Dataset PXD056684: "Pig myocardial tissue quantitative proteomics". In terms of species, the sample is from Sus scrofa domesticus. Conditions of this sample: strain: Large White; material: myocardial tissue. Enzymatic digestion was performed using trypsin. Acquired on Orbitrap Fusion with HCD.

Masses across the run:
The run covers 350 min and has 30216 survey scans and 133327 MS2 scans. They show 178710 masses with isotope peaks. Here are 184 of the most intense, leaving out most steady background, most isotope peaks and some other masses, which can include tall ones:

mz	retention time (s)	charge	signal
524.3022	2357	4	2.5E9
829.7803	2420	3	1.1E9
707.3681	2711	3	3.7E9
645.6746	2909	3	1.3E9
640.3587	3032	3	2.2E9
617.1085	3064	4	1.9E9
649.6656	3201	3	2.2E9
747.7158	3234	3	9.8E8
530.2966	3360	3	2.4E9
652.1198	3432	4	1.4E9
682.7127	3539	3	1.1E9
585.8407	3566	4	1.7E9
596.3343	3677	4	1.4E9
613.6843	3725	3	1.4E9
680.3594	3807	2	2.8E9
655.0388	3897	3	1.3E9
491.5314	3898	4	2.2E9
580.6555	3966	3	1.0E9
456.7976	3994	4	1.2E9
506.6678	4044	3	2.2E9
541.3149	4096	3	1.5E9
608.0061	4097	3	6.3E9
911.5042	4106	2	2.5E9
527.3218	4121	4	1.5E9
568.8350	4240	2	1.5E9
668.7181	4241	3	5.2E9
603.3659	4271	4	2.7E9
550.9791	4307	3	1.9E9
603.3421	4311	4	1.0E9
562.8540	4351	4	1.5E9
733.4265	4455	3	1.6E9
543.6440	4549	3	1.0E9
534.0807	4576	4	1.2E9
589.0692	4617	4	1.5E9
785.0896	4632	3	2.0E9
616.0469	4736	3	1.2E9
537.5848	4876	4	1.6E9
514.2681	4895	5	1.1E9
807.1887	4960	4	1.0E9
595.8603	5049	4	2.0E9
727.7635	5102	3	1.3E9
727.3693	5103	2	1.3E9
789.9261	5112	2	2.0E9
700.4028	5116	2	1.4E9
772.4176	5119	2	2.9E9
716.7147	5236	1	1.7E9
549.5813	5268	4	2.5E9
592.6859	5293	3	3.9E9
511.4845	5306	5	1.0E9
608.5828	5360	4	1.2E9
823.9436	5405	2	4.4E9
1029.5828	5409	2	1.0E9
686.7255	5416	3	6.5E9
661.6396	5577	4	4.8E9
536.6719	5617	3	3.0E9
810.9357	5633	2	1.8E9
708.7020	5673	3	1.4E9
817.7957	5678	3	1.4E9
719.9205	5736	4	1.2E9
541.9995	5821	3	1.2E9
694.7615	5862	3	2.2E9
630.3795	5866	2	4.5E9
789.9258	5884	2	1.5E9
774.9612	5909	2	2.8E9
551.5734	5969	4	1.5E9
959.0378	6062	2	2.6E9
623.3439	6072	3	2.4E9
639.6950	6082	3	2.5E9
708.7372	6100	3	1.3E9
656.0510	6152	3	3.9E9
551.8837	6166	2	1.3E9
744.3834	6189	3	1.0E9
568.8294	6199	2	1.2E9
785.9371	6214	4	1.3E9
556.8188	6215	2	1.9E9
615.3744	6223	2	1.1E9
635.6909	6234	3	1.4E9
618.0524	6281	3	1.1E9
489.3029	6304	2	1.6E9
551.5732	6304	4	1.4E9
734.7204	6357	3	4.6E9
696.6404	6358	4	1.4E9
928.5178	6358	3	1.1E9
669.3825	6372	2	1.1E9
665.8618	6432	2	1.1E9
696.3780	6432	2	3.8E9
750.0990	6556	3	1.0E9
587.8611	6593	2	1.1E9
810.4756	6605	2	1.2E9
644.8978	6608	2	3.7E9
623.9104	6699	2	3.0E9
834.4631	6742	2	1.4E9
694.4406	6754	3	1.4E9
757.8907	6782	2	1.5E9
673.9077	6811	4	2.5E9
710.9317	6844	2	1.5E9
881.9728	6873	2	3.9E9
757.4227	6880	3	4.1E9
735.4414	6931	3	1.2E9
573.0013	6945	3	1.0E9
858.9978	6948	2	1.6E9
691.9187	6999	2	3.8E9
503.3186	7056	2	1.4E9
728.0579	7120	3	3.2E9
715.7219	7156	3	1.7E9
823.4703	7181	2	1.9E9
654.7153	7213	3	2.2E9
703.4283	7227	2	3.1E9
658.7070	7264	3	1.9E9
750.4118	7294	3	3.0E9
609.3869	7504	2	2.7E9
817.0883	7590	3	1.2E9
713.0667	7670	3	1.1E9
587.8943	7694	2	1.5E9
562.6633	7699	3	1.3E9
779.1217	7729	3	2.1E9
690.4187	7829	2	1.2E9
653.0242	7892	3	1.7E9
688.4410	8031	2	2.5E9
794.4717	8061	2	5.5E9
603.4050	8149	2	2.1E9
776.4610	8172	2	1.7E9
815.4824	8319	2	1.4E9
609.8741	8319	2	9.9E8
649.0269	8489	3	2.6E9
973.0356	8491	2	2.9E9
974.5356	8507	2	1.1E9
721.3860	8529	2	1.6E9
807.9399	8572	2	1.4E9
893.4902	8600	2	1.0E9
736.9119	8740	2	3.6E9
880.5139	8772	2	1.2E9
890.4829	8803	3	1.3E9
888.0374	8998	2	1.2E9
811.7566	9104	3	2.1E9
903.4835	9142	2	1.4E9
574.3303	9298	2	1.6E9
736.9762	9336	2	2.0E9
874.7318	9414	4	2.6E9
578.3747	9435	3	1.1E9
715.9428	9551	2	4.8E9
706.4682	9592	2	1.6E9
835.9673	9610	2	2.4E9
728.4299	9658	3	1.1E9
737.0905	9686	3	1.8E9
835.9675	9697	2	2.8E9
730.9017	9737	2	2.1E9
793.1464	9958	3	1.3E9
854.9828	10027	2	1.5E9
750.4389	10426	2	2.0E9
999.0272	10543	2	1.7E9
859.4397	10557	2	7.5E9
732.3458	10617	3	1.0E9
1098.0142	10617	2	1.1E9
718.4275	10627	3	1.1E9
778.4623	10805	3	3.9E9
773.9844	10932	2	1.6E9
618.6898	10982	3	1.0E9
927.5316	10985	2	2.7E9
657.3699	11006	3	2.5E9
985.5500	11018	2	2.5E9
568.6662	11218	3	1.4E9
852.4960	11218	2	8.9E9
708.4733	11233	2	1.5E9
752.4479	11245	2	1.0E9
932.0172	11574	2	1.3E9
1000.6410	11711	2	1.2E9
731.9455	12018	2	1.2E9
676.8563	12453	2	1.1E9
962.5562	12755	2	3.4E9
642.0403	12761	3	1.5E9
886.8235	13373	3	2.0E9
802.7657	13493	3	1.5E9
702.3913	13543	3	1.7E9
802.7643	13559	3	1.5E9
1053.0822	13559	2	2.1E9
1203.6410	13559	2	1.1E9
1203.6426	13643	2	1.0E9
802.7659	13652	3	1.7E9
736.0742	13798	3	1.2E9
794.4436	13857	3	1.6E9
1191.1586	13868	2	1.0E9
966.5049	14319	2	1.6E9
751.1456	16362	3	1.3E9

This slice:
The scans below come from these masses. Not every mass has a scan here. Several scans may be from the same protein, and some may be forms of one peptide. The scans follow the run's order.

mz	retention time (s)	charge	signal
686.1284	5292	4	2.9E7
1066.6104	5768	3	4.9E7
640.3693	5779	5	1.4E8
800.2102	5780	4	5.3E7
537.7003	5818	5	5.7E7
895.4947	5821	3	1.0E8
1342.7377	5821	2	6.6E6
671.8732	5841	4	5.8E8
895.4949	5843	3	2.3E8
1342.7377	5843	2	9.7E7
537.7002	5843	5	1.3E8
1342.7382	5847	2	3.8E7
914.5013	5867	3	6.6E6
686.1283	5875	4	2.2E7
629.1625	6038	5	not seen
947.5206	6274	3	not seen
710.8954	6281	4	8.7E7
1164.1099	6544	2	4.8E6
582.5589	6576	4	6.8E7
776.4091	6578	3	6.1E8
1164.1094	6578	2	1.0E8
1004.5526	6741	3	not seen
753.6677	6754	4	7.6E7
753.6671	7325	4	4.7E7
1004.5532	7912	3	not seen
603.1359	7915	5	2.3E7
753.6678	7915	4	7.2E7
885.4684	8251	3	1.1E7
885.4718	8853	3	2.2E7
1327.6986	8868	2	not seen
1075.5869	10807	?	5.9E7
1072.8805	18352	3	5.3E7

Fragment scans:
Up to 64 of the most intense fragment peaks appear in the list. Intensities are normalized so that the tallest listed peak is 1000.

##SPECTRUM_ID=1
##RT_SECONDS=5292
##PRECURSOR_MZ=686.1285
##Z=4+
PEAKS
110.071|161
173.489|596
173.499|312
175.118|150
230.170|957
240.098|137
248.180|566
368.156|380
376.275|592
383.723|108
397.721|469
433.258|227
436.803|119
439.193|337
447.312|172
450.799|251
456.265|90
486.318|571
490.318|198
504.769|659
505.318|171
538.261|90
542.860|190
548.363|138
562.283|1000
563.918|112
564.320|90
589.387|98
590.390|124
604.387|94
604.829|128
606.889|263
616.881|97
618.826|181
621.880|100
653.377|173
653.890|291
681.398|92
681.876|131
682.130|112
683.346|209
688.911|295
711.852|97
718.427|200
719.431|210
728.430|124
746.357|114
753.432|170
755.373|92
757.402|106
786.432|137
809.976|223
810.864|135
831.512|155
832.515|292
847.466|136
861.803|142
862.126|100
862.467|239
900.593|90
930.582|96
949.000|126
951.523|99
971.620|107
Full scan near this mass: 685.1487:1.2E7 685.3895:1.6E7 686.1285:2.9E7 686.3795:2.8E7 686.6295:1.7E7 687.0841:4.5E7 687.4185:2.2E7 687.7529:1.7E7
Ions assigned: 110.071 immonium H, 230.170 whole tag, 376.275 y1, 397.721 b4++, 504.769 b6++, 562.283 b7++, 616.881 y6++, 618.826 b8++, 681.876 prec-NH3++++, 682.130 prec-NH3++++ iso1, 683.346 b9++, 688.911 y8++, 711.852 b10++, 753.432 y9++, 755.373 b11++, 757.402 y15+++, 809.976 y10++
Proposed peptide: [+229.1629]-LEQH[+57.0215]VDDLEGSLEQEK[+229.1629]K[+229.1629]
Certainty: 70%
Lower-ranked matches: another sequence or form (30%)
From: Myosin-7 (MYH7, P79293), if the peptide is right

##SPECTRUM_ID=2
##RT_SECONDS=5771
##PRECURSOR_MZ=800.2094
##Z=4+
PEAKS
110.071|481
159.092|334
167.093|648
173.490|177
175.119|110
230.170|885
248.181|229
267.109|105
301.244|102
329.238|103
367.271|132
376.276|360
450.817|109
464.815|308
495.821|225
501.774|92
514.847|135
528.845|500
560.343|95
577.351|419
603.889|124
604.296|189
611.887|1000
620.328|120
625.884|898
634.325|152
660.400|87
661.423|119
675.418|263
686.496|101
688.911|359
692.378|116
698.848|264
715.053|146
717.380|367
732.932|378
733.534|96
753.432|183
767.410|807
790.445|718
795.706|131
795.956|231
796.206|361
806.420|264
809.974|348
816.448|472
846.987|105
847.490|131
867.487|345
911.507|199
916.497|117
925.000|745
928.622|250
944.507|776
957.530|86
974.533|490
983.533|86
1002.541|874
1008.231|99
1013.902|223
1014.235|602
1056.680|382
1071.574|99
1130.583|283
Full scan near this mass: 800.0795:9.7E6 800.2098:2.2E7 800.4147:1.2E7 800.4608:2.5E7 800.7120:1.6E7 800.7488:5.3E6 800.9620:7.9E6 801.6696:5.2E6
Ions assigned: 110.071 immonium H, 230.170 whole tag, 301.244 a1, 329.238 b1, 367.271 y2++, 376.276 y1, 464.815 b4++, 495.821 y4++, 528.845 b5++, 560.343 y5++, 625.884 b6++, 660.400 y7++, 675.418 b7++, 686.496 b2, 688.911 y8++, 732.932 b8++, 733.534 y2, 753.432 y9++, 790.445 b9++, 795.706 prec-H2O++++, 795.956 prec-NH3++++, 796.206 prec-NH3++++ iso1, 809.974 y10++, 846.987 b10++, 847.490 b10++ iso1, 867.487 y11++, 911.507 b11++, 925.000 y12++, 928.622 b4, 974.533 y13++, 983.533 b13++, 1056.680 b5, 1071.574 y14++
Proposed peptide: [+229.1629]-VK[+229.1629]LEQH[+57.0215]VDDLEGSLEQEK[+229.1629]K[+229.1629]
Certainty: 90%
Lower-ranked matches: nothing close
From: Myosin-7 (MYH7, P79293)

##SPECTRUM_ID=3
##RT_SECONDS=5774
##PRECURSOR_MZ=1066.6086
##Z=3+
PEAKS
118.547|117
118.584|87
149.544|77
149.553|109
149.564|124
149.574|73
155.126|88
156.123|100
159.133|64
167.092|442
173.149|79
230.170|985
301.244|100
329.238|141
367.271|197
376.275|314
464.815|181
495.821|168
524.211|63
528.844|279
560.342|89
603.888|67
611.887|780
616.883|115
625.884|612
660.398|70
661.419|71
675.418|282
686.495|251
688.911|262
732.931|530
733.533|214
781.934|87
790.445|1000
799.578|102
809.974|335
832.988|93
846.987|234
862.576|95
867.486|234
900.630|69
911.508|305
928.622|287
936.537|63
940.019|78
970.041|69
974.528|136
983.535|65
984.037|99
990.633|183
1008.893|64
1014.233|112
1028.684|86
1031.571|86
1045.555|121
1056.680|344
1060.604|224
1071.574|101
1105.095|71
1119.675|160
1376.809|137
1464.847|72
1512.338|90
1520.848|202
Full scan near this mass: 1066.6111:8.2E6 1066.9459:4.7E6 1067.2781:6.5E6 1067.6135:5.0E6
Same neutral mass as scan 2, at another charge and at about the same time. The peaks in common include scan 2's y4++, y5++, y7++, y8++, y10++, y11++, y13++ and y14++.
Ions assigned: 230.170 whole tag, 301.244 a1, 329.238 b1, 367.271 y2++, 376.275 y1, 464.815 b4++, 495.821 y4++, 524.211 H[+57.0215]VDD internal, 528.844 b5++, 560.342 y5++, 616.883 y6++, 625.884 b6++, 660.398 y7++, 675.418 b7++, 686.495 b2, 688.911 y8++, 732.931 b8++, 733.533 y2, 781.934 b9-NH3++, 790.445 b9++, 799.578 b3, 809.974 y10++, 846.987 b10++, 862.576 y3, 867.486 y11++, 900.630 a4, 911.508 b11++, 928.622 b4, 940.019 b12++, 974.528 y13++, 983.535 b13++, 984.037 b13++ iso1, 990.633 y4, 1028.684 a5, 1031.571 b14-NH3++, 1056.680 b5, 1060.604 prec-H2O+++, 1071.574 y14++, 1119.675 y5, 1376.809 y8, 1464.847 b8
Proposed peptide: [+229.1629]-VK[+229.1629]LEQH[+57.0215]VDDLEGSLEQEK[+229.1629]K[+229.1629]
Certainty: 90%
Lower-ranked matches: nothing close
From: Myosin-7 (MYH7, P79293)

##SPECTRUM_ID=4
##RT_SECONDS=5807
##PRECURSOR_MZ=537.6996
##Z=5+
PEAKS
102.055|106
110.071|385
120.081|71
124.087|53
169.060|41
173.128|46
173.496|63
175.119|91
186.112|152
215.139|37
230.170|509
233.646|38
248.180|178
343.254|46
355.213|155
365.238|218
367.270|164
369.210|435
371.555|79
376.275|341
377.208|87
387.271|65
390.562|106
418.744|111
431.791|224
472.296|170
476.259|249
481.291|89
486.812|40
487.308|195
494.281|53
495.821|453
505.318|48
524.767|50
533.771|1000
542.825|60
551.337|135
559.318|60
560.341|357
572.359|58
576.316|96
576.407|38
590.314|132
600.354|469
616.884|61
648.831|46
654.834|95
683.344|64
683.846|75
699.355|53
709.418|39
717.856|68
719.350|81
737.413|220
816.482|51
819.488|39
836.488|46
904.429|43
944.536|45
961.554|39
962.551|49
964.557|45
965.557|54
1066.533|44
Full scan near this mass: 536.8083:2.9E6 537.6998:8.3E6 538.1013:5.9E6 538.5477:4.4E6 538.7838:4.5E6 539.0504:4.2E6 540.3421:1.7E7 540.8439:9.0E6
Compared with scan 3, the neutral mass is about 513.34 Da lighter. The peaks in common include scan 3's y1, y2++, y4++, y5++ and y6++. Moved by the same mass, divided by the ion's charge: that scan's b6++ to 369.210 (b4++ here), b7++ to 418.744 (b5++ here), b8++ to 476.259 (b6++ here), b9++ to 533.771 (b7++ here), b10++ to 590.314 (b8++ here).
Ions assigned: 102.055 immonium E, 110.071 immonium H, 230.170 whole tag, 343.254 b1, 367.270 y2++, 369.210 b4++, 376.275 y1, 418.744 b5++, 431.791 y3++, 472.296 b2, 476.259 b6++, 486.812 y4-H2O++, 487.308 y4-NH3++, 495.821 y4++, 524.767 b7-H2O++, 533.771 b7++, 551.337 y5-H2O++, 560.341 y5++, 572.359 a3, 590.314 b8++, 600.354 b3, 616.884 y6++, 654.834 b9++, 683.344 b10++, 683.846 b10++ iso1, 709.418 a4, 717.856 b11-H2O++, 737.413 b4, 836.488 b5, 1066.533 b7
Proposed peptide: [+229.1629]-LEQHVDDLEGSLEQEK[+229.1629]K[+229.1629]
Certainty: 99%
Lower-ranked matches: nothing close
From: Myosin-7 (MYH7, P79293)

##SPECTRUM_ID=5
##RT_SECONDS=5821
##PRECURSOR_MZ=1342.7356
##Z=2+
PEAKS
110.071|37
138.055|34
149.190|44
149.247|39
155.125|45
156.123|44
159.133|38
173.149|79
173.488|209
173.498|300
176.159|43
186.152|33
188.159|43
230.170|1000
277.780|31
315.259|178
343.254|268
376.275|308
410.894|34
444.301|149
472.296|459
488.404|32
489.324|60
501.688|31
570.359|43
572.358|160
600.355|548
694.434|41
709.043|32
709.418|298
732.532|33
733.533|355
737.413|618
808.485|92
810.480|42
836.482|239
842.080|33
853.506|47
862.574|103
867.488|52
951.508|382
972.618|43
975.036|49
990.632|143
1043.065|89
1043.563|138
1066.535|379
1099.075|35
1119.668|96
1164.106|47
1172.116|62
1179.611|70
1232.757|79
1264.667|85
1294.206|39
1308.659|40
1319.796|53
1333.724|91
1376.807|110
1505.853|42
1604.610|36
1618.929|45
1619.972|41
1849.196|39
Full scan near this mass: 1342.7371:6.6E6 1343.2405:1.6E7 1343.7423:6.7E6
The same neutral mass as scan 4, at another charge and at about the same time. Recurring here: scan 4's b1, b2, b3, b4, b5, b7 and y1.
Ions assigned: 110.071 immonium H, 230.170 whole tag, 315.259 a1, 343.254 b1, 376.275 y1, 444.301 a2, 472.296 b2, 572.358 a3, 600.355 b3, 709.418 a4, 733.533 y2, 737.413 b4, 808.485 a5, 836.482 b5, 862.574 y3, 867.488 y11++, 951.508 b6, 972.618 y4-H2O, 990.632 y4, 1043.065 y14++, 1043.563 y14++ iso1, 1066.535 b7, 1119.668 y5, 1179.611 b8, 1232.757 y6, 1308.659 b9, 1319.796 y7, 1333.724 prec-H2O++, 1376.807 y8, 1505.853 y9, 1618.929 y10
Proposed peptide: [+229.1629]-LEQHVDDLEGSLEQEK[+229.1629]K[+229.1629]
Certainty: 99%
Lower-ranked matches: nothing close
From: Myosin-7 (MYH7, P79293)

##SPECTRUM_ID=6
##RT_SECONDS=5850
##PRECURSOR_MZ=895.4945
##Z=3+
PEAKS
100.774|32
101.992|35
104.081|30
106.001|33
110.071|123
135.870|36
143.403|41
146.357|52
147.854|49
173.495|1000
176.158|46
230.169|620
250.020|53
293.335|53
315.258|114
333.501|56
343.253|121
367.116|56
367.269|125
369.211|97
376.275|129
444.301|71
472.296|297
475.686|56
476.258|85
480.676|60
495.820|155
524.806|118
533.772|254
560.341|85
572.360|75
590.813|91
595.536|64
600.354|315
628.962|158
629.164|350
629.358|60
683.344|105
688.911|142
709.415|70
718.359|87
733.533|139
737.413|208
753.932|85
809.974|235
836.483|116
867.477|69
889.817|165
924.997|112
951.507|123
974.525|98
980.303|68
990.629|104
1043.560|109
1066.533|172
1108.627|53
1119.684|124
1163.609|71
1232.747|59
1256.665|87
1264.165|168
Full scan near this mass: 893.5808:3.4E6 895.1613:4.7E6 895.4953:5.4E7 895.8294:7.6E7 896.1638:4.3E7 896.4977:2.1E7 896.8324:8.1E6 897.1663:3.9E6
The same neutral mass as scan 4, at another charge. Recurring here: that scan's b6++, b7, b7++, b10++, y1, y2++, y4++ and y5++.
Ions assigned: 110.071 immonium H, 230.169 whole tag, 315.258 a1, 343.253 b1, 367.269 y2++, 369.211 b4++, 376.275 y1, 444.301 a2, 472.296 b2, 476.258 b6++, 495.820 y4++, 533.772 b7++, 560.341 y5++, 572.360 a3, 600.354 b3, 683.344 b10++, 688.911 y8++, 709.415 a4, 733.533 y2, 737.413 b4, 809.974 y10++, 836.483 b5, 867.477 y11++, 889.817 prec-NH3+++, 924.997 y12++, 951.507 b6, 974.525 y13++, 990.629 y4, 1066.533 b7, 1119.684 y5, 1232.747 y6
Proposed peptide: [+229.1629]-LEQHVDDLEGSLEQEK[+229.1629]K[+229.1629]
Certainty: 99%
Lower-ranked matches: nothing close
From: Myosin-7 (MYH7, P79293)

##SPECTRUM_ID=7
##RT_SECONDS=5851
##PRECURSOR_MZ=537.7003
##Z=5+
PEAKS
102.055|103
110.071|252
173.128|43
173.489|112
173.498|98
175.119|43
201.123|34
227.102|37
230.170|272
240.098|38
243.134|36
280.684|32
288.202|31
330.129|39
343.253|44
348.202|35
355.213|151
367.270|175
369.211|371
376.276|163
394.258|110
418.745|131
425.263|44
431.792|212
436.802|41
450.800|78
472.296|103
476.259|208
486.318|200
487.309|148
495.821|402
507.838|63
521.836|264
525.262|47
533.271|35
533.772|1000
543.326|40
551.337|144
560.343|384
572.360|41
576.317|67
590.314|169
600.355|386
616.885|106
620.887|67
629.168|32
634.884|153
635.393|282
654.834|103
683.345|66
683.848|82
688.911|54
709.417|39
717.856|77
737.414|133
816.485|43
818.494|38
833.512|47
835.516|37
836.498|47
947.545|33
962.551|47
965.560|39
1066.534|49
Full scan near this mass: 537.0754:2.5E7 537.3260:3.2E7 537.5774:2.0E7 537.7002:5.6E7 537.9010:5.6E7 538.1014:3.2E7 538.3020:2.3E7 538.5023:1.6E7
The same neutral mass as scan 6, at another charge and at about the same time. The peaks in common include that scan's b7, b7++, b10++, y1, y2++, y4++, y5++ and y8++.
Ions assigned: 102.055 immonium E, 110.071 immonium H, 173.128 SL-CO internal, 201.123 SL internal, 230.170 whole tag, 243.134 LE internal, 330.129 VDD internal, 343.253 b1, 367.270 y2++, 369.211 b4++, 376.276 y1, 418.745 b5++, 431.792 y3++, 472.296 b2, 476.259 b6++, 487.309 y4-NH3++, 495.821 y4++, 525.262 b7-NH3++, 533.772 b7++, 551.337 y5-H2O++, 560.343 y5++, 572.360 a3, 590.314 b8++, 600.355 b3, 616.885 y6++, 654.834 b9++, 683.345 b10++, 683.848 b10++ iso1, 688.911 y8++, 709.417 a4, 717.856 b11-H2O++, 737.414 b4, 1066.534 b7
Proposed peptide: [+229.1629]-LEQHVDDLEGSLEQEK[+229.1629]K[+229.1629]
Certainty: 99%
Lower-ranked matches: nothing close
From: Myosin-7 (MYH7, P79293)

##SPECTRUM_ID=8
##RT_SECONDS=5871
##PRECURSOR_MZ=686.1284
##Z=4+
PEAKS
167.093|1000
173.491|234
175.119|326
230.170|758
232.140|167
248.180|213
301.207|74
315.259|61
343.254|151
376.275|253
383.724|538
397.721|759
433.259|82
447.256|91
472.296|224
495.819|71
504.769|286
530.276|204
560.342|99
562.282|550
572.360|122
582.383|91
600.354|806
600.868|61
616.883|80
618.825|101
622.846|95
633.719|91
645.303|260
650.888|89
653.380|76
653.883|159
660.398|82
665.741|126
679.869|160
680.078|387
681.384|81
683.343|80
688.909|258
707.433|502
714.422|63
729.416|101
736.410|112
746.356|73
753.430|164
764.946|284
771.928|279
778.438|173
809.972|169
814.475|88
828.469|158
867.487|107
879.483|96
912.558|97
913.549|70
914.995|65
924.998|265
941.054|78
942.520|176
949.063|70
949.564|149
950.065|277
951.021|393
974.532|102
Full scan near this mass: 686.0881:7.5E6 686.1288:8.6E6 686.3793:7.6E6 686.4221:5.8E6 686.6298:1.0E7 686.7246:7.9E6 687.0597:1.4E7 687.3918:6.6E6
Relative to scan 7, the neutral mass is about 57.02 Da heavier. Shared peaks include scan 7's b1, b2, b3, y1, y4++, y5++, y6++ and y8++. Shifted by that mass, divided by the ion's charge: scan 7's b4++ to 397.721, b5++ to 447.256, b6++ to 504.769, b7++ to 562.282, b8++ to 618.825.
Ions assigned: 230.170 whole tag, 315.259 a1, 343.254 b1, 376.275 y1, 397.721 b4++, 447.256 b5++, 472.296 b2, 495.819 y4++, 504.769 b6++, 560.342 y5++, 562.282 b7++, 572.360 a3, 600.354 b3, 616.883 y6++, 618.825 b8++, 660.398 y7++, 683.343 b9++, 688.909 y8++, 753.430 y9++, 809.972 y10++, 867.487 y11++, 924.998 y12++, 974.532 y13++
Proposed peptide: [+229.1629]-LEQH[+57.0215]VDDLEGSLEQEK[+229.1629]K[+229.1629]
Certainty: 90%
Lower-ranked matches: nothing close
From: Myosin-7 (MYH7, P79293)

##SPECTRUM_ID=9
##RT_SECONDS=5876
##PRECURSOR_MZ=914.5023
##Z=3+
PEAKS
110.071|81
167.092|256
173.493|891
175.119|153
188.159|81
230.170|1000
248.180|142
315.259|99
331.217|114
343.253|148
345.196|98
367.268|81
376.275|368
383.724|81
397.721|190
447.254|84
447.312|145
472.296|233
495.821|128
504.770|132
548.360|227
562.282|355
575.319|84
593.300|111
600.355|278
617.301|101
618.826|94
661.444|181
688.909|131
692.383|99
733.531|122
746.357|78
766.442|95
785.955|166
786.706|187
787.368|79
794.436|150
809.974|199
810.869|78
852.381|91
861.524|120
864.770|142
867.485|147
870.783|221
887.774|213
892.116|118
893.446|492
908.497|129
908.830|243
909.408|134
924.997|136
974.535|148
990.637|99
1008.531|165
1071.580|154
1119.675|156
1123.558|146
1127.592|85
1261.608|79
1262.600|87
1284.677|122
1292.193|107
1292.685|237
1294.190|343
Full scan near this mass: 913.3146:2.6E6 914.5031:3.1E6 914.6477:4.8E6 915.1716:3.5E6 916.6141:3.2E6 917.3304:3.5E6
The same neutral mass as scan 8, in a different charge state and at about the same time. Recurring here: that scan's b8++, y1, y4++, y8++, y10++, y11++, y12++ and y13++.
Ions assigned: 110.071 immonium H, 230.170 whole tag, 315.259 a1, 343.253 b1, 367.268 y2++, 376.275 y1, 397.721 b4++, 447.254 b5++, 472.296 b2, 495.821 y4++, 504.770 b6++, 562.282 b7++, 600.355 b3, 618.826 b8++, 688.909 y8++, 733.531 y2, 766.442 a4, 794.436 b4, 809.974 y10++, 867.485 y11++, 908.497 prec-H2O+++, 908.830 prec-NH3+++, 924.997 y12++, 974.535 y13++, 990.637 y4, 1008.531 b6, 1071.580 y14++, 1119.675 y5, 1123.558 b7
Proposed peptide: [+229.1629]-LEQH[+57.0215]VDDLEGSLEQEK[+229.1629]K[+229.1629]
Certainty: 90%
Lower-ranked matches: nothing close
From: Myosin-7 (MYH7, P79293)

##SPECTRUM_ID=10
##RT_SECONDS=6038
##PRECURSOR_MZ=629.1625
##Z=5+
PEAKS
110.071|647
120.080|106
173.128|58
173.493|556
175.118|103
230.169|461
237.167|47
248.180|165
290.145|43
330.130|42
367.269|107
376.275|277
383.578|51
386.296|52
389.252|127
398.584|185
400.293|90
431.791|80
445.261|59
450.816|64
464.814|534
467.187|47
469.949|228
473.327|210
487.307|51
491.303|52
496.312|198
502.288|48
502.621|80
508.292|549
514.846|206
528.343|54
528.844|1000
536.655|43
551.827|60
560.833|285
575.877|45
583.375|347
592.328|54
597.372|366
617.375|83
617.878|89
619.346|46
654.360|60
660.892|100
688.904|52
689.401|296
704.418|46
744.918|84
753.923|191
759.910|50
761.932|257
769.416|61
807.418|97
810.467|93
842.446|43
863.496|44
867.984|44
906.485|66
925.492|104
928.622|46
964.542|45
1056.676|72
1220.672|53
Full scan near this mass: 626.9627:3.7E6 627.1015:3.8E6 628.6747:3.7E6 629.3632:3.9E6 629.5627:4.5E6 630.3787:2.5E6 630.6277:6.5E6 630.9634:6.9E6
Relative to scan 3, this peptide measures about 56.03 Da lighter. The peaks in common include that scan's b4, b4++, b5, b5++, y1 and y2++. Shifted by that mass, divided by the ion's charge: scan 3's y8++ to 660.892 (y7++ here).
Ions assigned: 110.071 immonium H, 230.169 whole tag, 330.130 VDD internal, 367.269 y2++, 376.275 y1, 398.584 b6+++, 400.293 b3++, 431.791 y3++, 464.814 b4++, 467.187 HVDD internal, 469.949 b8+++, 487.307 y4-H2O++, 496.312 y4++, 508.292 b9+++, 528.844 b5++, 551.827 y5-H2O++, 560.833 y5++, 597.372 b6++, 617.375 y6++, 617.878 y6++ iso1, 660.892 y7++, 689.401 y8++, 704.418 b8++, 744.918 y9-H2O++, 753.923 y9++, 761.932 b9++, 810.467 y10++, 867.984 y11++, 925.492 y12++, 928.622 b4, 1056.676 b5
Proposed peptide: [+229.1629]-VK[+229.1629]LEQHVDDLEGSLEQ[+0.9840]EK[+229.1629]K[+229.1629]
Certainty: 98%
Lower-ranked matches: nothing close
From: Myosin-7 (MYH7, P79293)

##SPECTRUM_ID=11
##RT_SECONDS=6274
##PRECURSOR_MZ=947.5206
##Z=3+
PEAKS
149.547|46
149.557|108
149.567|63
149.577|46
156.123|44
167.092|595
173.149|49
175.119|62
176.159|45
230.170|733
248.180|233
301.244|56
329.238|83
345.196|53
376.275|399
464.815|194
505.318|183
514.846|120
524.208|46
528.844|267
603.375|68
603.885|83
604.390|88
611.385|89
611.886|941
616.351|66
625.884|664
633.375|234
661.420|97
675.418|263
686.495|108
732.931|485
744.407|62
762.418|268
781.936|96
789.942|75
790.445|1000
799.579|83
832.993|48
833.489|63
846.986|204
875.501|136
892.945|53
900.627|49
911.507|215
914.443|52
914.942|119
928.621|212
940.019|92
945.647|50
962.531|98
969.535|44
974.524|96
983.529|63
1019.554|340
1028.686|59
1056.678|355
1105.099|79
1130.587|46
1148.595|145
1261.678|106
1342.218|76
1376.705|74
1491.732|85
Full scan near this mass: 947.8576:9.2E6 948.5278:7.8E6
Compared with scan 3, the neutral mass is about 357.26 Da lighter. Recurring here: that scan's b7++, b8++, b9++, b10++, b11++, b12++, b13++ and y1. Shifted by that mass, divided by the ion's charge: that scan's y3 to 505.318 (y2 here), y4 to 633.375 (y3 here), y5 to 762.418 (y4 here), y8 to 1019.554 (y7 here), y14++ to 892.945 (y13++ here).
Ions assigned: 230.170 whole tag, 301.244 a1, 329.238 b1, 376.275 y1, 464.815 b4++, 505.318 y2, 524.208 H[+57.0215]VDD internal, 528.844 b5++, 616.351 y3-NH3, 625.884 b6++, 633.375 y3, 675.418 b7++, 686.495 b2, 732.931 b8++, 744.407 y4-H2O, 762.418 y4, 781.936 b9-NH3++, 790.445 b9++, 799.579 b3, 846.986 b10++, 875.501 y5, 892.945 y13++, 900.627 a4, 911.507 b11++, 928.621 b4, 940.019 b12++, 962.531 y6, 974.524 b13-H2O++, 983.529 b13++, 1019.554 y7, 1028.686 a5, 1056.678 b5, 1130.587 y8-H2O, 1148.595 y8, 1261.678 y9, 1376.705 y10, 1491.732 y11
Proposed peptide: [+229.1629]-VK[+229.1629]LEQH[+57.0215]VDDLEGSLEQEK[+229.1629]
Certainty: 90%
Lower-ranked matches: nothing close
From: Myosin-7 (MYH7, P79293)

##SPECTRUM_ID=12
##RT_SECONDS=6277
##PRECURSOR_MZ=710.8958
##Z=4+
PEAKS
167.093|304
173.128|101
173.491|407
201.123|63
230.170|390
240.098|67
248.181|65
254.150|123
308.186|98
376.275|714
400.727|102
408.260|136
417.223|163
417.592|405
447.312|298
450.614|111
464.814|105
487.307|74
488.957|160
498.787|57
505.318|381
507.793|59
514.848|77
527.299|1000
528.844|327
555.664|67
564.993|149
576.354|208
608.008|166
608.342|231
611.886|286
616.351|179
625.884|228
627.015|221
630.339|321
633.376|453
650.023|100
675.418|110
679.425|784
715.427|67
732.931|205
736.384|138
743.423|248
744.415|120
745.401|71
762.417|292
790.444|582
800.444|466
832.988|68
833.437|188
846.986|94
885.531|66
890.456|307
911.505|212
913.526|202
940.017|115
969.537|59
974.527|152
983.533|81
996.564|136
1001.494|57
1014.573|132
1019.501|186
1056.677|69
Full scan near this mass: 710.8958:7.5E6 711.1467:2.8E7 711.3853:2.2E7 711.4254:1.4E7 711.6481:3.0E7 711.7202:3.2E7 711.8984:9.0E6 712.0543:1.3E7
The same neutral mass as scan 11, at another charge and at about the same time. Recurring here: that scan's b10++, b11++, b12++, b13++, y1, y2, y3 and y4.
Ions assigned: 173.128 SL-CO internal, 201.123 SL internal, 230.170 whole tag, 308.186 y3-H2O++, 376.275 y1, 417.592 b6+++, 450.614 b7+++, 464.814 b4++, 487.307 y2-H2O, 488.957 b8+++, 505.318 y2, 527.299 b9+++, 528.844 b5++, 564.993 b10+++, 608.008 b11+++, 608.342 b11+++ iso1, 616.351 y3-NH3, 625.884 b6++, 627.015 b12+++, 633.376 y3, 675.418 b7++, 732.931 b8++, 744.415 y4-H2O, 762.417 y4, 790.444 b9++, 846.986 b10++, 911.505 b11++, 940.017 b12++, 974.527 b13-H2O++, 983.533 b13++, 1056.677 b5
Proposed peptide: [+229.1629]-VK[+229.1629]LEQH[+57.0215]VDDLEGSLEQEK[+229.1629]
Certainty: 90%
Lower-ranked matches: nothing close
From: Myosin-7 (MYH7, P79293)

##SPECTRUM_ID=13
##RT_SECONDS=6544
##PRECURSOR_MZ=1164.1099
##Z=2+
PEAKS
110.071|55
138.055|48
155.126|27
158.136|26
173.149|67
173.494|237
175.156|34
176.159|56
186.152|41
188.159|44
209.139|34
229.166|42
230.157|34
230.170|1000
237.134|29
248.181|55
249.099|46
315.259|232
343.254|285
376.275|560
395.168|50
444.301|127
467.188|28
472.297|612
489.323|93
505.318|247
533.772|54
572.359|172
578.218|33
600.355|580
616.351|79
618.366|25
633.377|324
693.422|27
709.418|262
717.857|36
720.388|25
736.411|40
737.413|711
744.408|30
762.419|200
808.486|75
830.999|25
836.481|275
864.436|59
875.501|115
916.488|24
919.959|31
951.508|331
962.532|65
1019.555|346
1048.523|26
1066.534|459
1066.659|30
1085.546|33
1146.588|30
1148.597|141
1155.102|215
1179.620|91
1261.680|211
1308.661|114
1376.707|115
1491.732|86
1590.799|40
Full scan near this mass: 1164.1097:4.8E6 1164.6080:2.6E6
Compared with scan 5, this peptide measures about 357.25 Da lighter. Shared peaks include scan 5's b3, b4, b5, b6, b7, b8, b9 and y1. Moved by the same mass: scan 5's y3 to 505.318 (y2 here), y4 to 633.377 (y3 here), y5 to 762.419 (y4 here), y6 to 875.501 (y5 here), y7 to 962.532 (y6 here).
Ions assigned: 110.071 immonium H, 209.139 HV-CO internal, 230.170 whole tag, 237.134 HV internal, 315.259 a1, 343.254 b1, 376.275 y1, 395.168 EQH internal, 444.301 a2, 467.188 HVDD internal, 472.297 b2, 505.318 y2, 572.359 a3, 600.355 b3, 616.351 y3-NH3, 633.377 y3, 709.418 a4, 717.857 b11-H2O++, 720.388 b4-NH3, 737.413 b4, 744.408 y4-H2O, 762.419 y4, 808.486 a5, 836.481 b5, 864.436 y13++, 875.501 y5, 919.959 y14-NH3++, 951.508 b6, 962.532 y6, 1019.555 y7, 1048.523 b7-H2O, 1066.534 b7, 1148.597 y8, 1155.102 prec-H2O++, 1179.620 b8, 1261.680 y9, 1308.661 b9, 1376.707 y10, 1491.732 y11, 1590.799 y12
Proposed peptide: [+229.1629]-LEQHVDDLEGSLEQEK[+229.1629]
Certainty: 99%
Lower-ranked matches: nothing close
From: Myosin-7 (MYH7, P79293)

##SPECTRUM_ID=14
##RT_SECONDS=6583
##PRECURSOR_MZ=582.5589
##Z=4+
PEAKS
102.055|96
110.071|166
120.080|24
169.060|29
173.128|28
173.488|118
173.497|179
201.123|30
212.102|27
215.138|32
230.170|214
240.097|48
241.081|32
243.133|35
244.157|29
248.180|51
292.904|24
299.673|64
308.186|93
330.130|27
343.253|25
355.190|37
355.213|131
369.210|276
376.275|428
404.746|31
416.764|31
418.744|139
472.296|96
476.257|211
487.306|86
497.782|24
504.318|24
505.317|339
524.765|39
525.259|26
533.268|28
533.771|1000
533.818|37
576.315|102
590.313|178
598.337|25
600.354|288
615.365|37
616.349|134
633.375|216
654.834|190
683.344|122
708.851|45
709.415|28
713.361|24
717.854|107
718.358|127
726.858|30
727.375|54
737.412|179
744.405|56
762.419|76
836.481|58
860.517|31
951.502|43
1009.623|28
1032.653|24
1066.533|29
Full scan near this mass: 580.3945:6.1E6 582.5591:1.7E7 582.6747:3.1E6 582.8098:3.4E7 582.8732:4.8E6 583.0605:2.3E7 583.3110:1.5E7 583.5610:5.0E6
Same neutral mass as scan 13, at another charge. Shared peaks include scan 13's b4, b5, b6, b7, y1, y2, y3 and y4.
Ions assigned: 102.055 immonium E, 110.071 immonium H, 173.128 SL-CO internal, 201.123 SL internal, 215.138 LE-CO internal, 230.170 whole tag, 243.133 LE internal, 244.157 y2-H2O++, 308.186 y3-H2O++, 330.130 VDD internal, 343.253 b1, 369.210 b4++, 376.275 y1, 418.744 b5++, 472.296 b2, 476.257 b6++, 487.306 y2-H2O, 505.317 y2, 524.765 b7-H2O++, 525.259 b7-NH3++, 533.771 b7++, 590.313 b8++, 600.354 b3, 615.365 y3-H2O, 616.349 y3-NH3, 633.375 y3, 654.834 b9++, 683.344 b10++, 709.415 a4, 717.854 b11-H2O++, 718.358 b11-H2O++ iso1, 726.858 b11++, 737.412 b4, 744.405 y4-H2O, 762.419 y4, 836.481 b5, 951.502 b6, 1066.533 b7
Proposed peptide: [+229.1629]-LEQHVDDLEGSLEQEK[+229.1629]
Certainty: 99%
Lower-ranked matches: nothing close
From: Myosin-7 (MYH7, P79293)

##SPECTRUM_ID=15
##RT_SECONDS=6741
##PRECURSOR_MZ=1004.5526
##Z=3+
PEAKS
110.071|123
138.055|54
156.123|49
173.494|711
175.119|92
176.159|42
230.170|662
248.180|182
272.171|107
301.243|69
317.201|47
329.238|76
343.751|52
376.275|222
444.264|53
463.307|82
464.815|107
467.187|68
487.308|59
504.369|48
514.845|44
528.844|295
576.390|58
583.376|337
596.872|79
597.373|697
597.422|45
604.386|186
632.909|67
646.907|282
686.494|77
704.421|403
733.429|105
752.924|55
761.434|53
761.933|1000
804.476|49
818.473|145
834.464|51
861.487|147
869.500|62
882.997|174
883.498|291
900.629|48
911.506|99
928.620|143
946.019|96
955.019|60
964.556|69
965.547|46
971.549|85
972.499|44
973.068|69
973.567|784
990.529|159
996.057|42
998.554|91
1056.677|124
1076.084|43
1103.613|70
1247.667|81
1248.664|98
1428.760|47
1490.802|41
Against scan 3, this peptide measures about 186.17 Da lighter. Recurring here: that scan's b1, b2, b4, b4++, b5, b5++ and y1.
Ions assigned: 110.071 immonium H, 230.170 whole tag, 301.243 a1, 329.238 b1, 343.751 b2++, 376.275 y1, 464.815 b4++, 467.187 HVDD internal, 528.844 b5++, 597.373 b6++, 604.386 y2, 646.907 b7++, 686.494 b2, 704.421 b8++, 733.429 y3, 752.924 b9-H2O++, 761.933 b9++, 818.473 b10++, 861.487 y4, 882.997 b11++, 883.498 b11++ iso1, 900.629 a4, 911.506 b12++, 928.620 b4, 946.019 b13-H2O++, 955.019 b13++, 990.529 y5, 998.554 prec-H2O+++, 1056.677 b5, 1076.084 b15++, 1103.613 y6, 1247.667 y8, 1248.664 y8 iso1
Proposed peptide: [+229.1629]-VK[+229.1629]LEQHVDDLEGSLEQEK[+100.0160]K[+229.1629]
Certainty: 90%
Lower-ranked matches: nothing close
From: Myosin-7 (MYH7, P79293)

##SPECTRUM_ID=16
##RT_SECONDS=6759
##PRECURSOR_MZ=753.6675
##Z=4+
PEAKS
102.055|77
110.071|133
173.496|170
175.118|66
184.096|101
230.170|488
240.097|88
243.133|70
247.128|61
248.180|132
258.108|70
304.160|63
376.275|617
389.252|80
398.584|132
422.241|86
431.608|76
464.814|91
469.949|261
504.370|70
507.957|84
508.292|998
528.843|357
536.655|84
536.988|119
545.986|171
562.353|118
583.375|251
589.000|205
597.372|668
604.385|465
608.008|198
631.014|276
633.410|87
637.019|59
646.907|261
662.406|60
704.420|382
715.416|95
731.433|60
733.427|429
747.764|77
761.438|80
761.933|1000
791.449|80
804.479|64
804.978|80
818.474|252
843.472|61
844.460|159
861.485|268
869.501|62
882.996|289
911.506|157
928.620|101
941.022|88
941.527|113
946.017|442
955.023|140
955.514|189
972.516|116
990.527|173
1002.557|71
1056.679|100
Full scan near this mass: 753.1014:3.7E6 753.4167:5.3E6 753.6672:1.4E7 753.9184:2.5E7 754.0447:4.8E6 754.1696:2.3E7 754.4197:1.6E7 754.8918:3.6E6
Same neutral mass as scan 15, at another charge and at about the same time. Shared peaks include that scan's b11++, b12++, b13++, y1, y2, y3, y4 and y5.
Ions assigned: 102.055 immonium E, 110.071 immonium H, 230.170 whole tag, 240.097 EQ-H2O internal, 243.133 LE internal, 258.108 EQ internal, 376.275 y1, 398.584 b6+++, 422.241 y4-H2O++, 431.608 b7+++, 464.814 b4++, 469.949 b8+++, 508.292 b9+++, 528.843 b5++, 545.986 b10+++, 589.000 b11+++, 597.372 b6++, 604.385 y2, 608.008 b12+++, 637.019 b13+++, 646.907 b7++, 704.420 b8++, 715.416 y3-H2O, 733.427 y3, 761.933 b9++, 818.474 b10++, 843.472 y4-H2O, 844.460 y4-NH3, 861.485 y4, 882.996 b11++, 911.506 b12++, 928.620 b4, 946.017 b13-H2O++, 955.023 b13++, 972.516 y5-H2O, 990.527 y5, 1002.557 b14-H2O++, 1056.679 b5
Proposed peptide: [+229.1629]-VK[+229.1629]LEQHVDDLEGSLEQEK[+100.0160]K[+229.1629]
Certainty: 90%
Lower-ranked matches: nothing close
From: Myosin-7 (MYH7, P79293)

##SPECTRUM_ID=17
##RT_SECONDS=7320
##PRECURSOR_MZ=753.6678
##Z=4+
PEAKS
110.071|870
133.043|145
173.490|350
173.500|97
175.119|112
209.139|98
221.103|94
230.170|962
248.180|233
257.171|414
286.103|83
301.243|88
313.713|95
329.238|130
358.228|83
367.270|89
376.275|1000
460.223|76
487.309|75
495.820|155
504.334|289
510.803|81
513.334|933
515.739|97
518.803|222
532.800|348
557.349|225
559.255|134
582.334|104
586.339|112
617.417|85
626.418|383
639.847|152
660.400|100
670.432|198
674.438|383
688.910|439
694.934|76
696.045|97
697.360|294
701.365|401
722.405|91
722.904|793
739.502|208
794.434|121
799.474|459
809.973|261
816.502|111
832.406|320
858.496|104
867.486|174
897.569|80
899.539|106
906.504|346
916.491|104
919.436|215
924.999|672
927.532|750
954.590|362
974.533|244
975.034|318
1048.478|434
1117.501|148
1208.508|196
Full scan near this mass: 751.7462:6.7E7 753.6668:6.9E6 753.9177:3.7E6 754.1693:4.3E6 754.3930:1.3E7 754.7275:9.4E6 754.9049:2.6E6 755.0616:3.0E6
Against scan 3, this peptide measures about 186.16 Da lighter. Recurring here: scan 3's y1, y2++, y4++, y7++, y8++, y10++, y11++ and y13++. Shifted by that mass, divided by the ion's charge: scan 3's b6++ to 532.800, b7++ to 582.334, b8++ to 639.847, b9++ to 697.360.
Ions assigned: 110.071 immonium H, 230.170 whole tag, 301.243 a1, 329.238 b1, 367.270 y2++, 376.275 y1, 487.309 y4-NH3++, 495.820 y4++, 532.800 b6++, 557.349 b2, 582.334 b7++, 639.847 b8++, 660.400 y7++, 670.432 b3, 688.910 y8++, 697.360 b9++, 799.474 b4, 809.973 y10++, 867.486 y11++, 899.539 a5, 916.491 y12-NH3++, 924.999 y12++, 927.532 b5, 974.533 y13++, 975.034 y13++ iso1
Proposed peptide: [+229.1629]-VK[+100.0160]LEQHVDDLEGSLEQEK[+229.1629]K[+229.1629]
Certainty: 90%
Lower-ranked matches: nothing close
From: Myosin-7 (MYH7, P79293)

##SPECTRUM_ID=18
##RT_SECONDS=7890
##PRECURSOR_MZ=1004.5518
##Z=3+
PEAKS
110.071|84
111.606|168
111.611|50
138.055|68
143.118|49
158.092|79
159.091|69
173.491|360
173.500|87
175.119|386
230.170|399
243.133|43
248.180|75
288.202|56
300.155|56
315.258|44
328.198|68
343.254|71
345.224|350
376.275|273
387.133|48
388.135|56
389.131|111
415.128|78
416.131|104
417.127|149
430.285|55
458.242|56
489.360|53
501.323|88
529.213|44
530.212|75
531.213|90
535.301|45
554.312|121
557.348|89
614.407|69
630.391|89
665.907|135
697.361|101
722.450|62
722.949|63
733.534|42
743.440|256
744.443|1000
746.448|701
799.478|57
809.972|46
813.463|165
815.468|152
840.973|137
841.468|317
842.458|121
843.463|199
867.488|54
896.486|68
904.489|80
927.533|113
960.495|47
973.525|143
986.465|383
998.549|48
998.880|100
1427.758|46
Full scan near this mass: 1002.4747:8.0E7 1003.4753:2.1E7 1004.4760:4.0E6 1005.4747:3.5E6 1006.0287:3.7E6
Ions assigned: 110.071 immonium H, 230.170 whole tag, 376.275 y1, 557.348 b2, 697.361 b9++, 733.534 y2, 799.478 b4, 809.972 y10++, 867.488 y11++, 927.533 b5, 998.549 prec-H2O+++, 998.880 prec-NH3+++
Proposed peptide: [+229.1629]-VK[+100.0160]LEQHVDDLEGSLEQEK[+229.1629]K[+229.1629]
Certainty: 40%
Lower-ranked matches: another sequence or form (60%)
From: Myosin-7 (MYH7, P79293), if the peptide is right

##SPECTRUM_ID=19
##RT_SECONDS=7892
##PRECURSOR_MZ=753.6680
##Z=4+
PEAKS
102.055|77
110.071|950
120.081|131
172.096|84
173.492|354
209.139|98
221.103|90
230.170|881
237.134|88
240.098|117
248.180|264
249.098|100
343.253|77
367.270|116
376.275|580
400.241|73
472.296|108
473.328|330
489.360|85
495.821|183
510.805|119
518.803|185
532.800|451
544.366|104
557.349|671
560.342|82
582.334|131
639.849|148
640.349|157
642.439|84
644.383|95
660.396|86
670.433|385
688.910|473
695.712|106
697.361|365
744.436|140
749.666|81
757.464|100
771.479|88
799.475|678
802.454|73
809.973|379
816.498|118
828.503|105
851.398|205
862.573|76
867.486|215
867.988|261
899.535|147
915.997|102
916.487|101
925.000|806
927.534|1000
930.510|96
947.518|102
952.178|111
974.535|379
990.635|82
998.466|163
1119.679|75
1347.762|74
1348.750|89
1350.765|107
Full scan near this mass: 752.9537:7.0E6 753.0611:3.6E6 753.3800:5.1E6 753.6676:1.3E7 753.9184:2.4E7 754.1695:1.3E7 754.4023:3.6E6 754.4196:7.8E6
Same precursor as scan 17, but 10 min later. Recurring here: scan 17's y2++, y4++, y7++, y8++, y10++, y11++, y12++ and y13++.
Ions assigned: 102.055 immonium E, 110.071 immonium H, 209.139 HV-CO internal, 230.170 whole tag, 237.134 HV internal, 367.270 y2++, 376.275 y1, 400.241 b4++, 495.821 y4++, 532.800 b6++, 557.349 b2, 560.342 y5++, 582.334 b7++, 639.849 b8++, 640.349 b8++ iso1, 642.439 a3, 660.396 y7++, 670.433 b3, 688.910 y8++, 695.712 y14+++, 697.361 b9++, 771.479 a4, 799.475 b4, 809.973 y10++, 862.573 y3, 867.486 y11++, 867.988 y11++ iso1, 899.535 a5, 915.997 y12-H2O++, 916.487 y12-NH3++, 925.000 y12++, 927.534 b5, 974.535 y13++, 990.635 y4, 1119.679 y5
Proposed peptide: [+229.1629]-VK[+100.0160]LEQHVDDLEGSLEQEK[+229.1629]K[+229.1629]
Certainty: 90%
Lower-ranked matches: nothing close
From: Myosin-7 (MYH7, P79293)

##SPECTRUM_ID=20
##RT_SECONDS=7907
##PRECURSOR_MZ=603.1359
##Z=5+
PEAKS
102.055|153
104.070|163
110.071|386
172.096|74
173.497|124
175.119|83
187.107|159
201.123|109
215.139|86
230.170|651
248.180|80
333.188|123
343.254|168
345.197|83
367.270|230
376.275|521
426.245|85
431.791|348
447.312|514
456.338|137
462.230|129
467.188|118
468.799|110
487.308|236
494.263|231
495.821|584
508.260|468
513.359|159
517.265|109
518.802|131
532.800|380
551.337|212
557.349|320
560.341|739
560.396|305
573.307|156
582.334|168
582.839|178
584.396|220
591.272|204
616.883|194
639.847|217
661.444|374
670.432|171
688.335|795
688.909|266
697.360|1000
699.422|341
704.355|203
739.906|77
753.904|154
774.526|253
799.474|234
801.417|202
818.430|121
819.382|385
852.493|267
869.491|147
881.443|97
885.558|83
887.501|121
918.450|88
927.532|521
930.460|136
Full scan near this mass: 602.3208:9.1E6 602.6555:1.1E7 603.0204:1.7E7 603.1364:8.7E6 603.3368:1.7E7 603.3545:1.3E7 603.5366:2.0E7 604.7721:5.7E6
The same neutral mass as scan 19, at another charge and at about the same time. Recurring here: that scan's b7++, b8++, b9++, y1, y2++, y4++, y5++ and y8++.
Ions assigned: 102.055 immonium E, 110.071 immonium H, 201.123 SL internal, 230.170 whole tag, 367.270 y2++, 376.275 y1, 431.791 y3++, 467.188 HVDD internal, 487.308 y4-NH3++, 495.821 y4++, 532.800 b6++, 551.337 y5-H2O++, 557.349 b2, 560.341 y5++, 582.334 b7++, 582.839 b7++ iso1, 616.883 y6++, 639.847 b8++, 670.432 b3, 688.909 y8++, 697.360 b9++, 753.904 b10++, 799.474 b4, 818.430 b11++, 881.443 b13-H2O++, 927.532 b5
Proposed peptide: [+229.1629]-VK[+100.0160]LEQHVDDLEGSLEQEK[+229.1629]K[+229.1629]
Certainty: 90%
Lower-ranked matches: nothing close
From: Myosin-7 (MYH7, P79293)

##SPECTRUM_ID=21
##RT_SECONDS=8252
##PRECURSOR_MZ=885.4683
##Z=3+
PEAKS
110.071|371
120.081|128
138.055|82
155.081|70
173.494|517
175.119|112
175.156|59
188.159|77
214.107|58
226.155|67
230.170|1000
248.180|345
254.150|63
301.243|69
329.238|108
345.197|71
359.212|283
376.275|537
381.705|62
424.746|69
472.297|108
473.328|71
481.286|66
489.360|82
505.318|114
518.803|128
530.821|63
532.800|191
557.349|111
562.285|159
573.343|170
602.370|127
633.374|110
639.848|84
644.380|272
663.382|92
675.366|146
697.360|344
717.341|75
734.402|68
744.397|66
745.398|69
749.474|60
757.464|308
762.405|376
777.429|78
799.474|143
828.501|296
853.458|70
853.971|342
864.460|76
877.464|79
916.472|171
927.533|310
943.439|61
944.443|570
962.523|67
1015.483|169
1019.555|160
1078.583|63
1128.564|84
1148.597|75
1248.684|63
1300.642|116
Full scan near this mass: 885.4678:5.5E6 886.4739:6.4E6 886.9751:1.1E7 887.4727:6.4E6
Relative to scan 11, the neutral mass is about 186.16 Da lighter. The peaks in common include scan 11's b1, y1, y2, y3, y7 and y8. Shifted by that mass, divided by the ion's charge: that scan's b6++ to 532.800, b8++ to 639.848, b9++ to 697.360.
Ions assigned: 110.071 immonium H, 230.170 whole tag, 301.243 a1, 329.238 b1, 376.275 y1, 505.318 y2, 532.800 b6++, 557.349 b2, 633.374 y3, 639.848 b8++, 697.360 b9++, 745.398 y4-NH3, 799.474 b4, 927.533 b5, 1019.555 y7, 1148.597 y8
Proposed peptide: [+229.1629]-VK[+100.0160]LEQHVDDLEGSLEQEK[+229.1629]
Certainty: 90%
Lower-ranked matches: nothing close
From: Myosin-7 (MYH7, P79293)

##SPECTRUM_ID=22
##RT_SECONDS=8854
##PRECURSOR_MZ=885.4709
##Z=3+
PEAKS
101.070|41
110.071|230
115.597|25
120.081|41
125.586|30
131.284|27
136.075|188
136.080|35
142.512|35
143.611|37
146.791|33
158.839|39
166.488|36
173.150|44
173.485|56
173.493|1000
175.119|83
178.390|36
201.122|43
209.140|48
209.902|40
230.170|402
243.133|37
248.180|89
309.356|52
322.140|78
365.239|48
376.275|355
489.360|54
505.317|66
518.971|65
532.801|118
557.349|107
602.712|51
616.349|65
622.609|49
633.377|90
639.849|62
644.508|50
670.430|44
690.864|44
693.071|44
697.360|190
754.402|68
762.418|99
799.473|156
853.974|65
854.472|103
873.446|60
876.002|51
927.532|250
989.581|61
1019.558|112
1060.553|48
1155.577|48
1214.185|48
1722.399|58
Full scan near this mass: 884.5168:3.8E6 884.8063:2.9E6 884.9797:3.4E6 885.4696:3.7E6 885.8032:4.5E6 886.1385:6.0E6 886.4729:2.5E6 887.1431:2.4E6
Same precursor as scan 21, but 10 min later. Shared peaks include scan 21's b5, b6++, b8++, b9++, y1, y2, y3 and y7.
Ions assigned: 101.070 immonium Q, 110.071 immonium H, 230.170 whole tag, 376.275 y1, 505.317 y2, 532.801 b6++, 557.349 b2, 616.349 y3-NH3, 633.377 y3, 639.849 b8++, 670.430 b3, 697.360 b9++, 762.418 y4, 799.473 b4, 927.532 b5, 1019.558 y7
Proposed peptide: [+229.1629]-VK[+100.0160]LEQHVDDLEGSLEQEK[+229.1629]
Certainty: 85%
Lower-ranked matches: another sequence or form (15%)
From: Myosin-7 (MYH7, P79293)

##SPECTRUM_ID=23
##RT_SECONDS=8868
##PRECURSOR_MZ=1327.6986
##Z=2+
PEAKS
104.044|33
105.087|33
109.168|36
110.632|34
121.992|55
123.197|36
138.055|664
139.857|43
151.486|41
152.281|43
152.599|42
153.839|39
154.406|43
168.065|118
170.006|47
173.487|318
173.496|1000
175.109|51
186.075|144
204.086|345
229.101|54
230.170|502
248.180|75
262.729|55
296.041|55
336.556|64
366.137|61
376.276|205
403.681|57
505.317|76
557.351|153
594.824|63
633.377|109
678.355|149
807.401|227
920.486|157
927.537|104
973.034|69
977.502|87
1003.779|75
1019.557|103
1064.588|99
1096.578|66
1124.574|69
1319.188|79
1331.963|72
Ions assigned: 230.170 whole tag, 376.276 y1, 505.317 y2, 557.351 b2, 633.377 y3, 927.537 b5, 1019.557 y7, 1064.588 b6, 1319.188 prec-NH3++
Proposed peptide: [+229.1629]-VK[+100.0160]LEQHVDDLEGSLEQEK[+229.1629]
Certainty: 40%
Lower-ranked matches: another sequence or form (60%)
From: Myosin-7 (MYH7, P79293), if the peptide is right

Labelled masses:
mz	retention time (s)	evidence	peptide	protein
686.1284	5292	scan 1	[+229.1629]-LEQH[+57.0215]VDDLEGSLEQEK[+229.1629]K[+229.1629] (uncertain)	MYH7, if the peptide is right
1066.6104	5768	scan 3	[+229.1629]-VK[+229.1629]LEQH[+57.0215]VDDLEGSLEQEK[+229.1629]K[+229.1629]	MYH7
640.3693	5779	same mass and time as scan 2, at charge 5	[+229.1629]-VK[+229.1629]LEQH[+57.0215]VDDLEGSLEQEK[+229.1629]K[+229.1629]	MYH7
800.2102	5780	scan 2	[+229.1629]-VK[+229.1629]LEQH[+57.0215]VDDLEGSLEQEK[+229.1629]K[+229.1629]	MYH7
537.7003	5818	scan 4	[+229.1629]-LEQHVDDLEGSLEQEK[+229.1629]K[+229.1629]	MYH7
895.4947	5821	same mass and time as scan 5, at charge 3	[+229.1629]-LEQHVDDLEGSLEQEK[+229.1629]K[+229.1629]	MYH7
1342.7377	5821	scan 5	[+229.1629]-LEQHVDDLEGSLEQEK[+229.1629]K[+229.1629]	MYH7
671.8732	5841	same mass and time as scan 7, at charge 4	[+229.1629]-LEQHVDDLEGSLEQEK[+229.1629]K[+229.1629]	MYH7
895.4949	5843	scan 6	[+229.1629]-LEQHVDDLEGSLEQEK[+229.1629]K[+229.1629]	MYH7
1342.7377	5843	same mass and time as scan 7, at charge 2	[+229.1629]-LEQHVDDLEGSLEQEK[+229.1629]K[+229.1629]	MYH7
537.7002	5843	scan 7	[+229.1629]-LEQHVDDLEGSLEQEK[+229.1629]K[+229.1629]	MYH7
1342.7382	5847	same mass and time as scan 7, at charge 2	[+229.1629]-LEQHVDDLEGSLEQEK[+229.1629]K[+229.1629]	MYH7
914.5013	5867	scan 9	[+229.1629]-LEQH[+57.0215]VDDLEGSLEQEK[+229.1629]K[+229.1629]	MYH7
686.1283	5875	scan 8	[+229.1629]-LEQH[+57.0215]VDDLEGSLEQEK[+229.1629]K[+229.1629]	MYH7
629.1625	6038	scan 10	[+229.1629]-VK[+229.1629]LEQHVDDLEGSLEQ[+0.9840]EK[+229.1629]K[+229.1629]	MYH7
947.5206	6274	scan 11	[+229.1629]-VK[+229.1629]LEQH[+57.0215]VDDLEGSLEQEK[+229.1629]	MYH7
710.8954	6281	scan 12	[+229.1629]-VK[+229.1629]LEQH[+57.0215]VDDLEGSLEQEK[+229.1629]	MYH7
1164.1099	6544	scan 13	[+229.1629]-LEQHVDDLEGSLEQEK[+229.1629]	MYH7
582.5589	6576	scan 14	[+229.1629]-LEQHVDDLEGSLEQEK[+229.1629]	MYH7
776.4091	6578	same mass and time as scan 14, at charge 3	[+229.1629]-LEQHVDDLEGSLEQEK[+229.1629]	MYH7
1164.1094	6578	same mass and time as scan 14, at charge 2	[+229.1629]-LEQHVDDLEGSLEQEK[+229.1629]	MYH7
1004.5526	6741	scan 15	[+229.1629]-VK[+229.1629]LEQHVDDLEGSLEQEK[+100.0160]K[+229.1629]	MYH7
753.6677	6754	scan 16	[+229.1629]-VK[+229.1629]LEQHVDDLEGSLEQEK[+100.0160]K[+229.1629]	MYH7
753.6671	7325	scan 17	[+229.1629]-VK[+100.0160]LEQHVDDLEGSLEQEK[+229.1629]K[+229.1629]	MYH7
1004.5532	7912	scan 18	[+229.1629]-VK[+100.0160]LEQHVDDLEGSLEQEK[+229.1629]K[+229.1629] (only a guess)	MYH7, if the peptide is right
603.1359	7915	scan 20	[+229.1629]-VK[+100.0160]LEQHVDDLEGSLEQEK[+229.1629]K[+229.1629]	MYH7
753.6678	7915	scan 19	[+229.1629]-VK[+100.0160]LEQHVDDLEGSLEQEK[+229.1629]K[+229.1629]	MYH7
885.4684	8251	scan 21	[+229.1629]-VK[+100.0160]LEQHVDDLEGSLEQEK[+229.1629]	MYH7
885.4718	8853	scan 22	[+229.1629]-VK[+100.0160]LEQHVDDLEGSLEQEK[+229.1629]	MYH7
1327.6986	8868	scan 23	[+229.1629]-VK[+100.0160]LEQHVDDLEGSLEQEK[+229.1629] (only a guess)	MYH7, if the peptide is right
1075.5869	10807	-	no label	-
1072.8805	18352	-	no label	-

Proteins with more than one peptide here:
- Scans 2, 3, 4, 5, 6, 7, 8, 9, 10, 11, 12, 13, 14, 15, 16, 17, 19, 20, 21 and 22: 4 peptides of Myosin-7 (MYH7, P79293). These scans cover residues 1025-1043 of its 1935 residues. Scans 1, 18 and 23 may belong here too.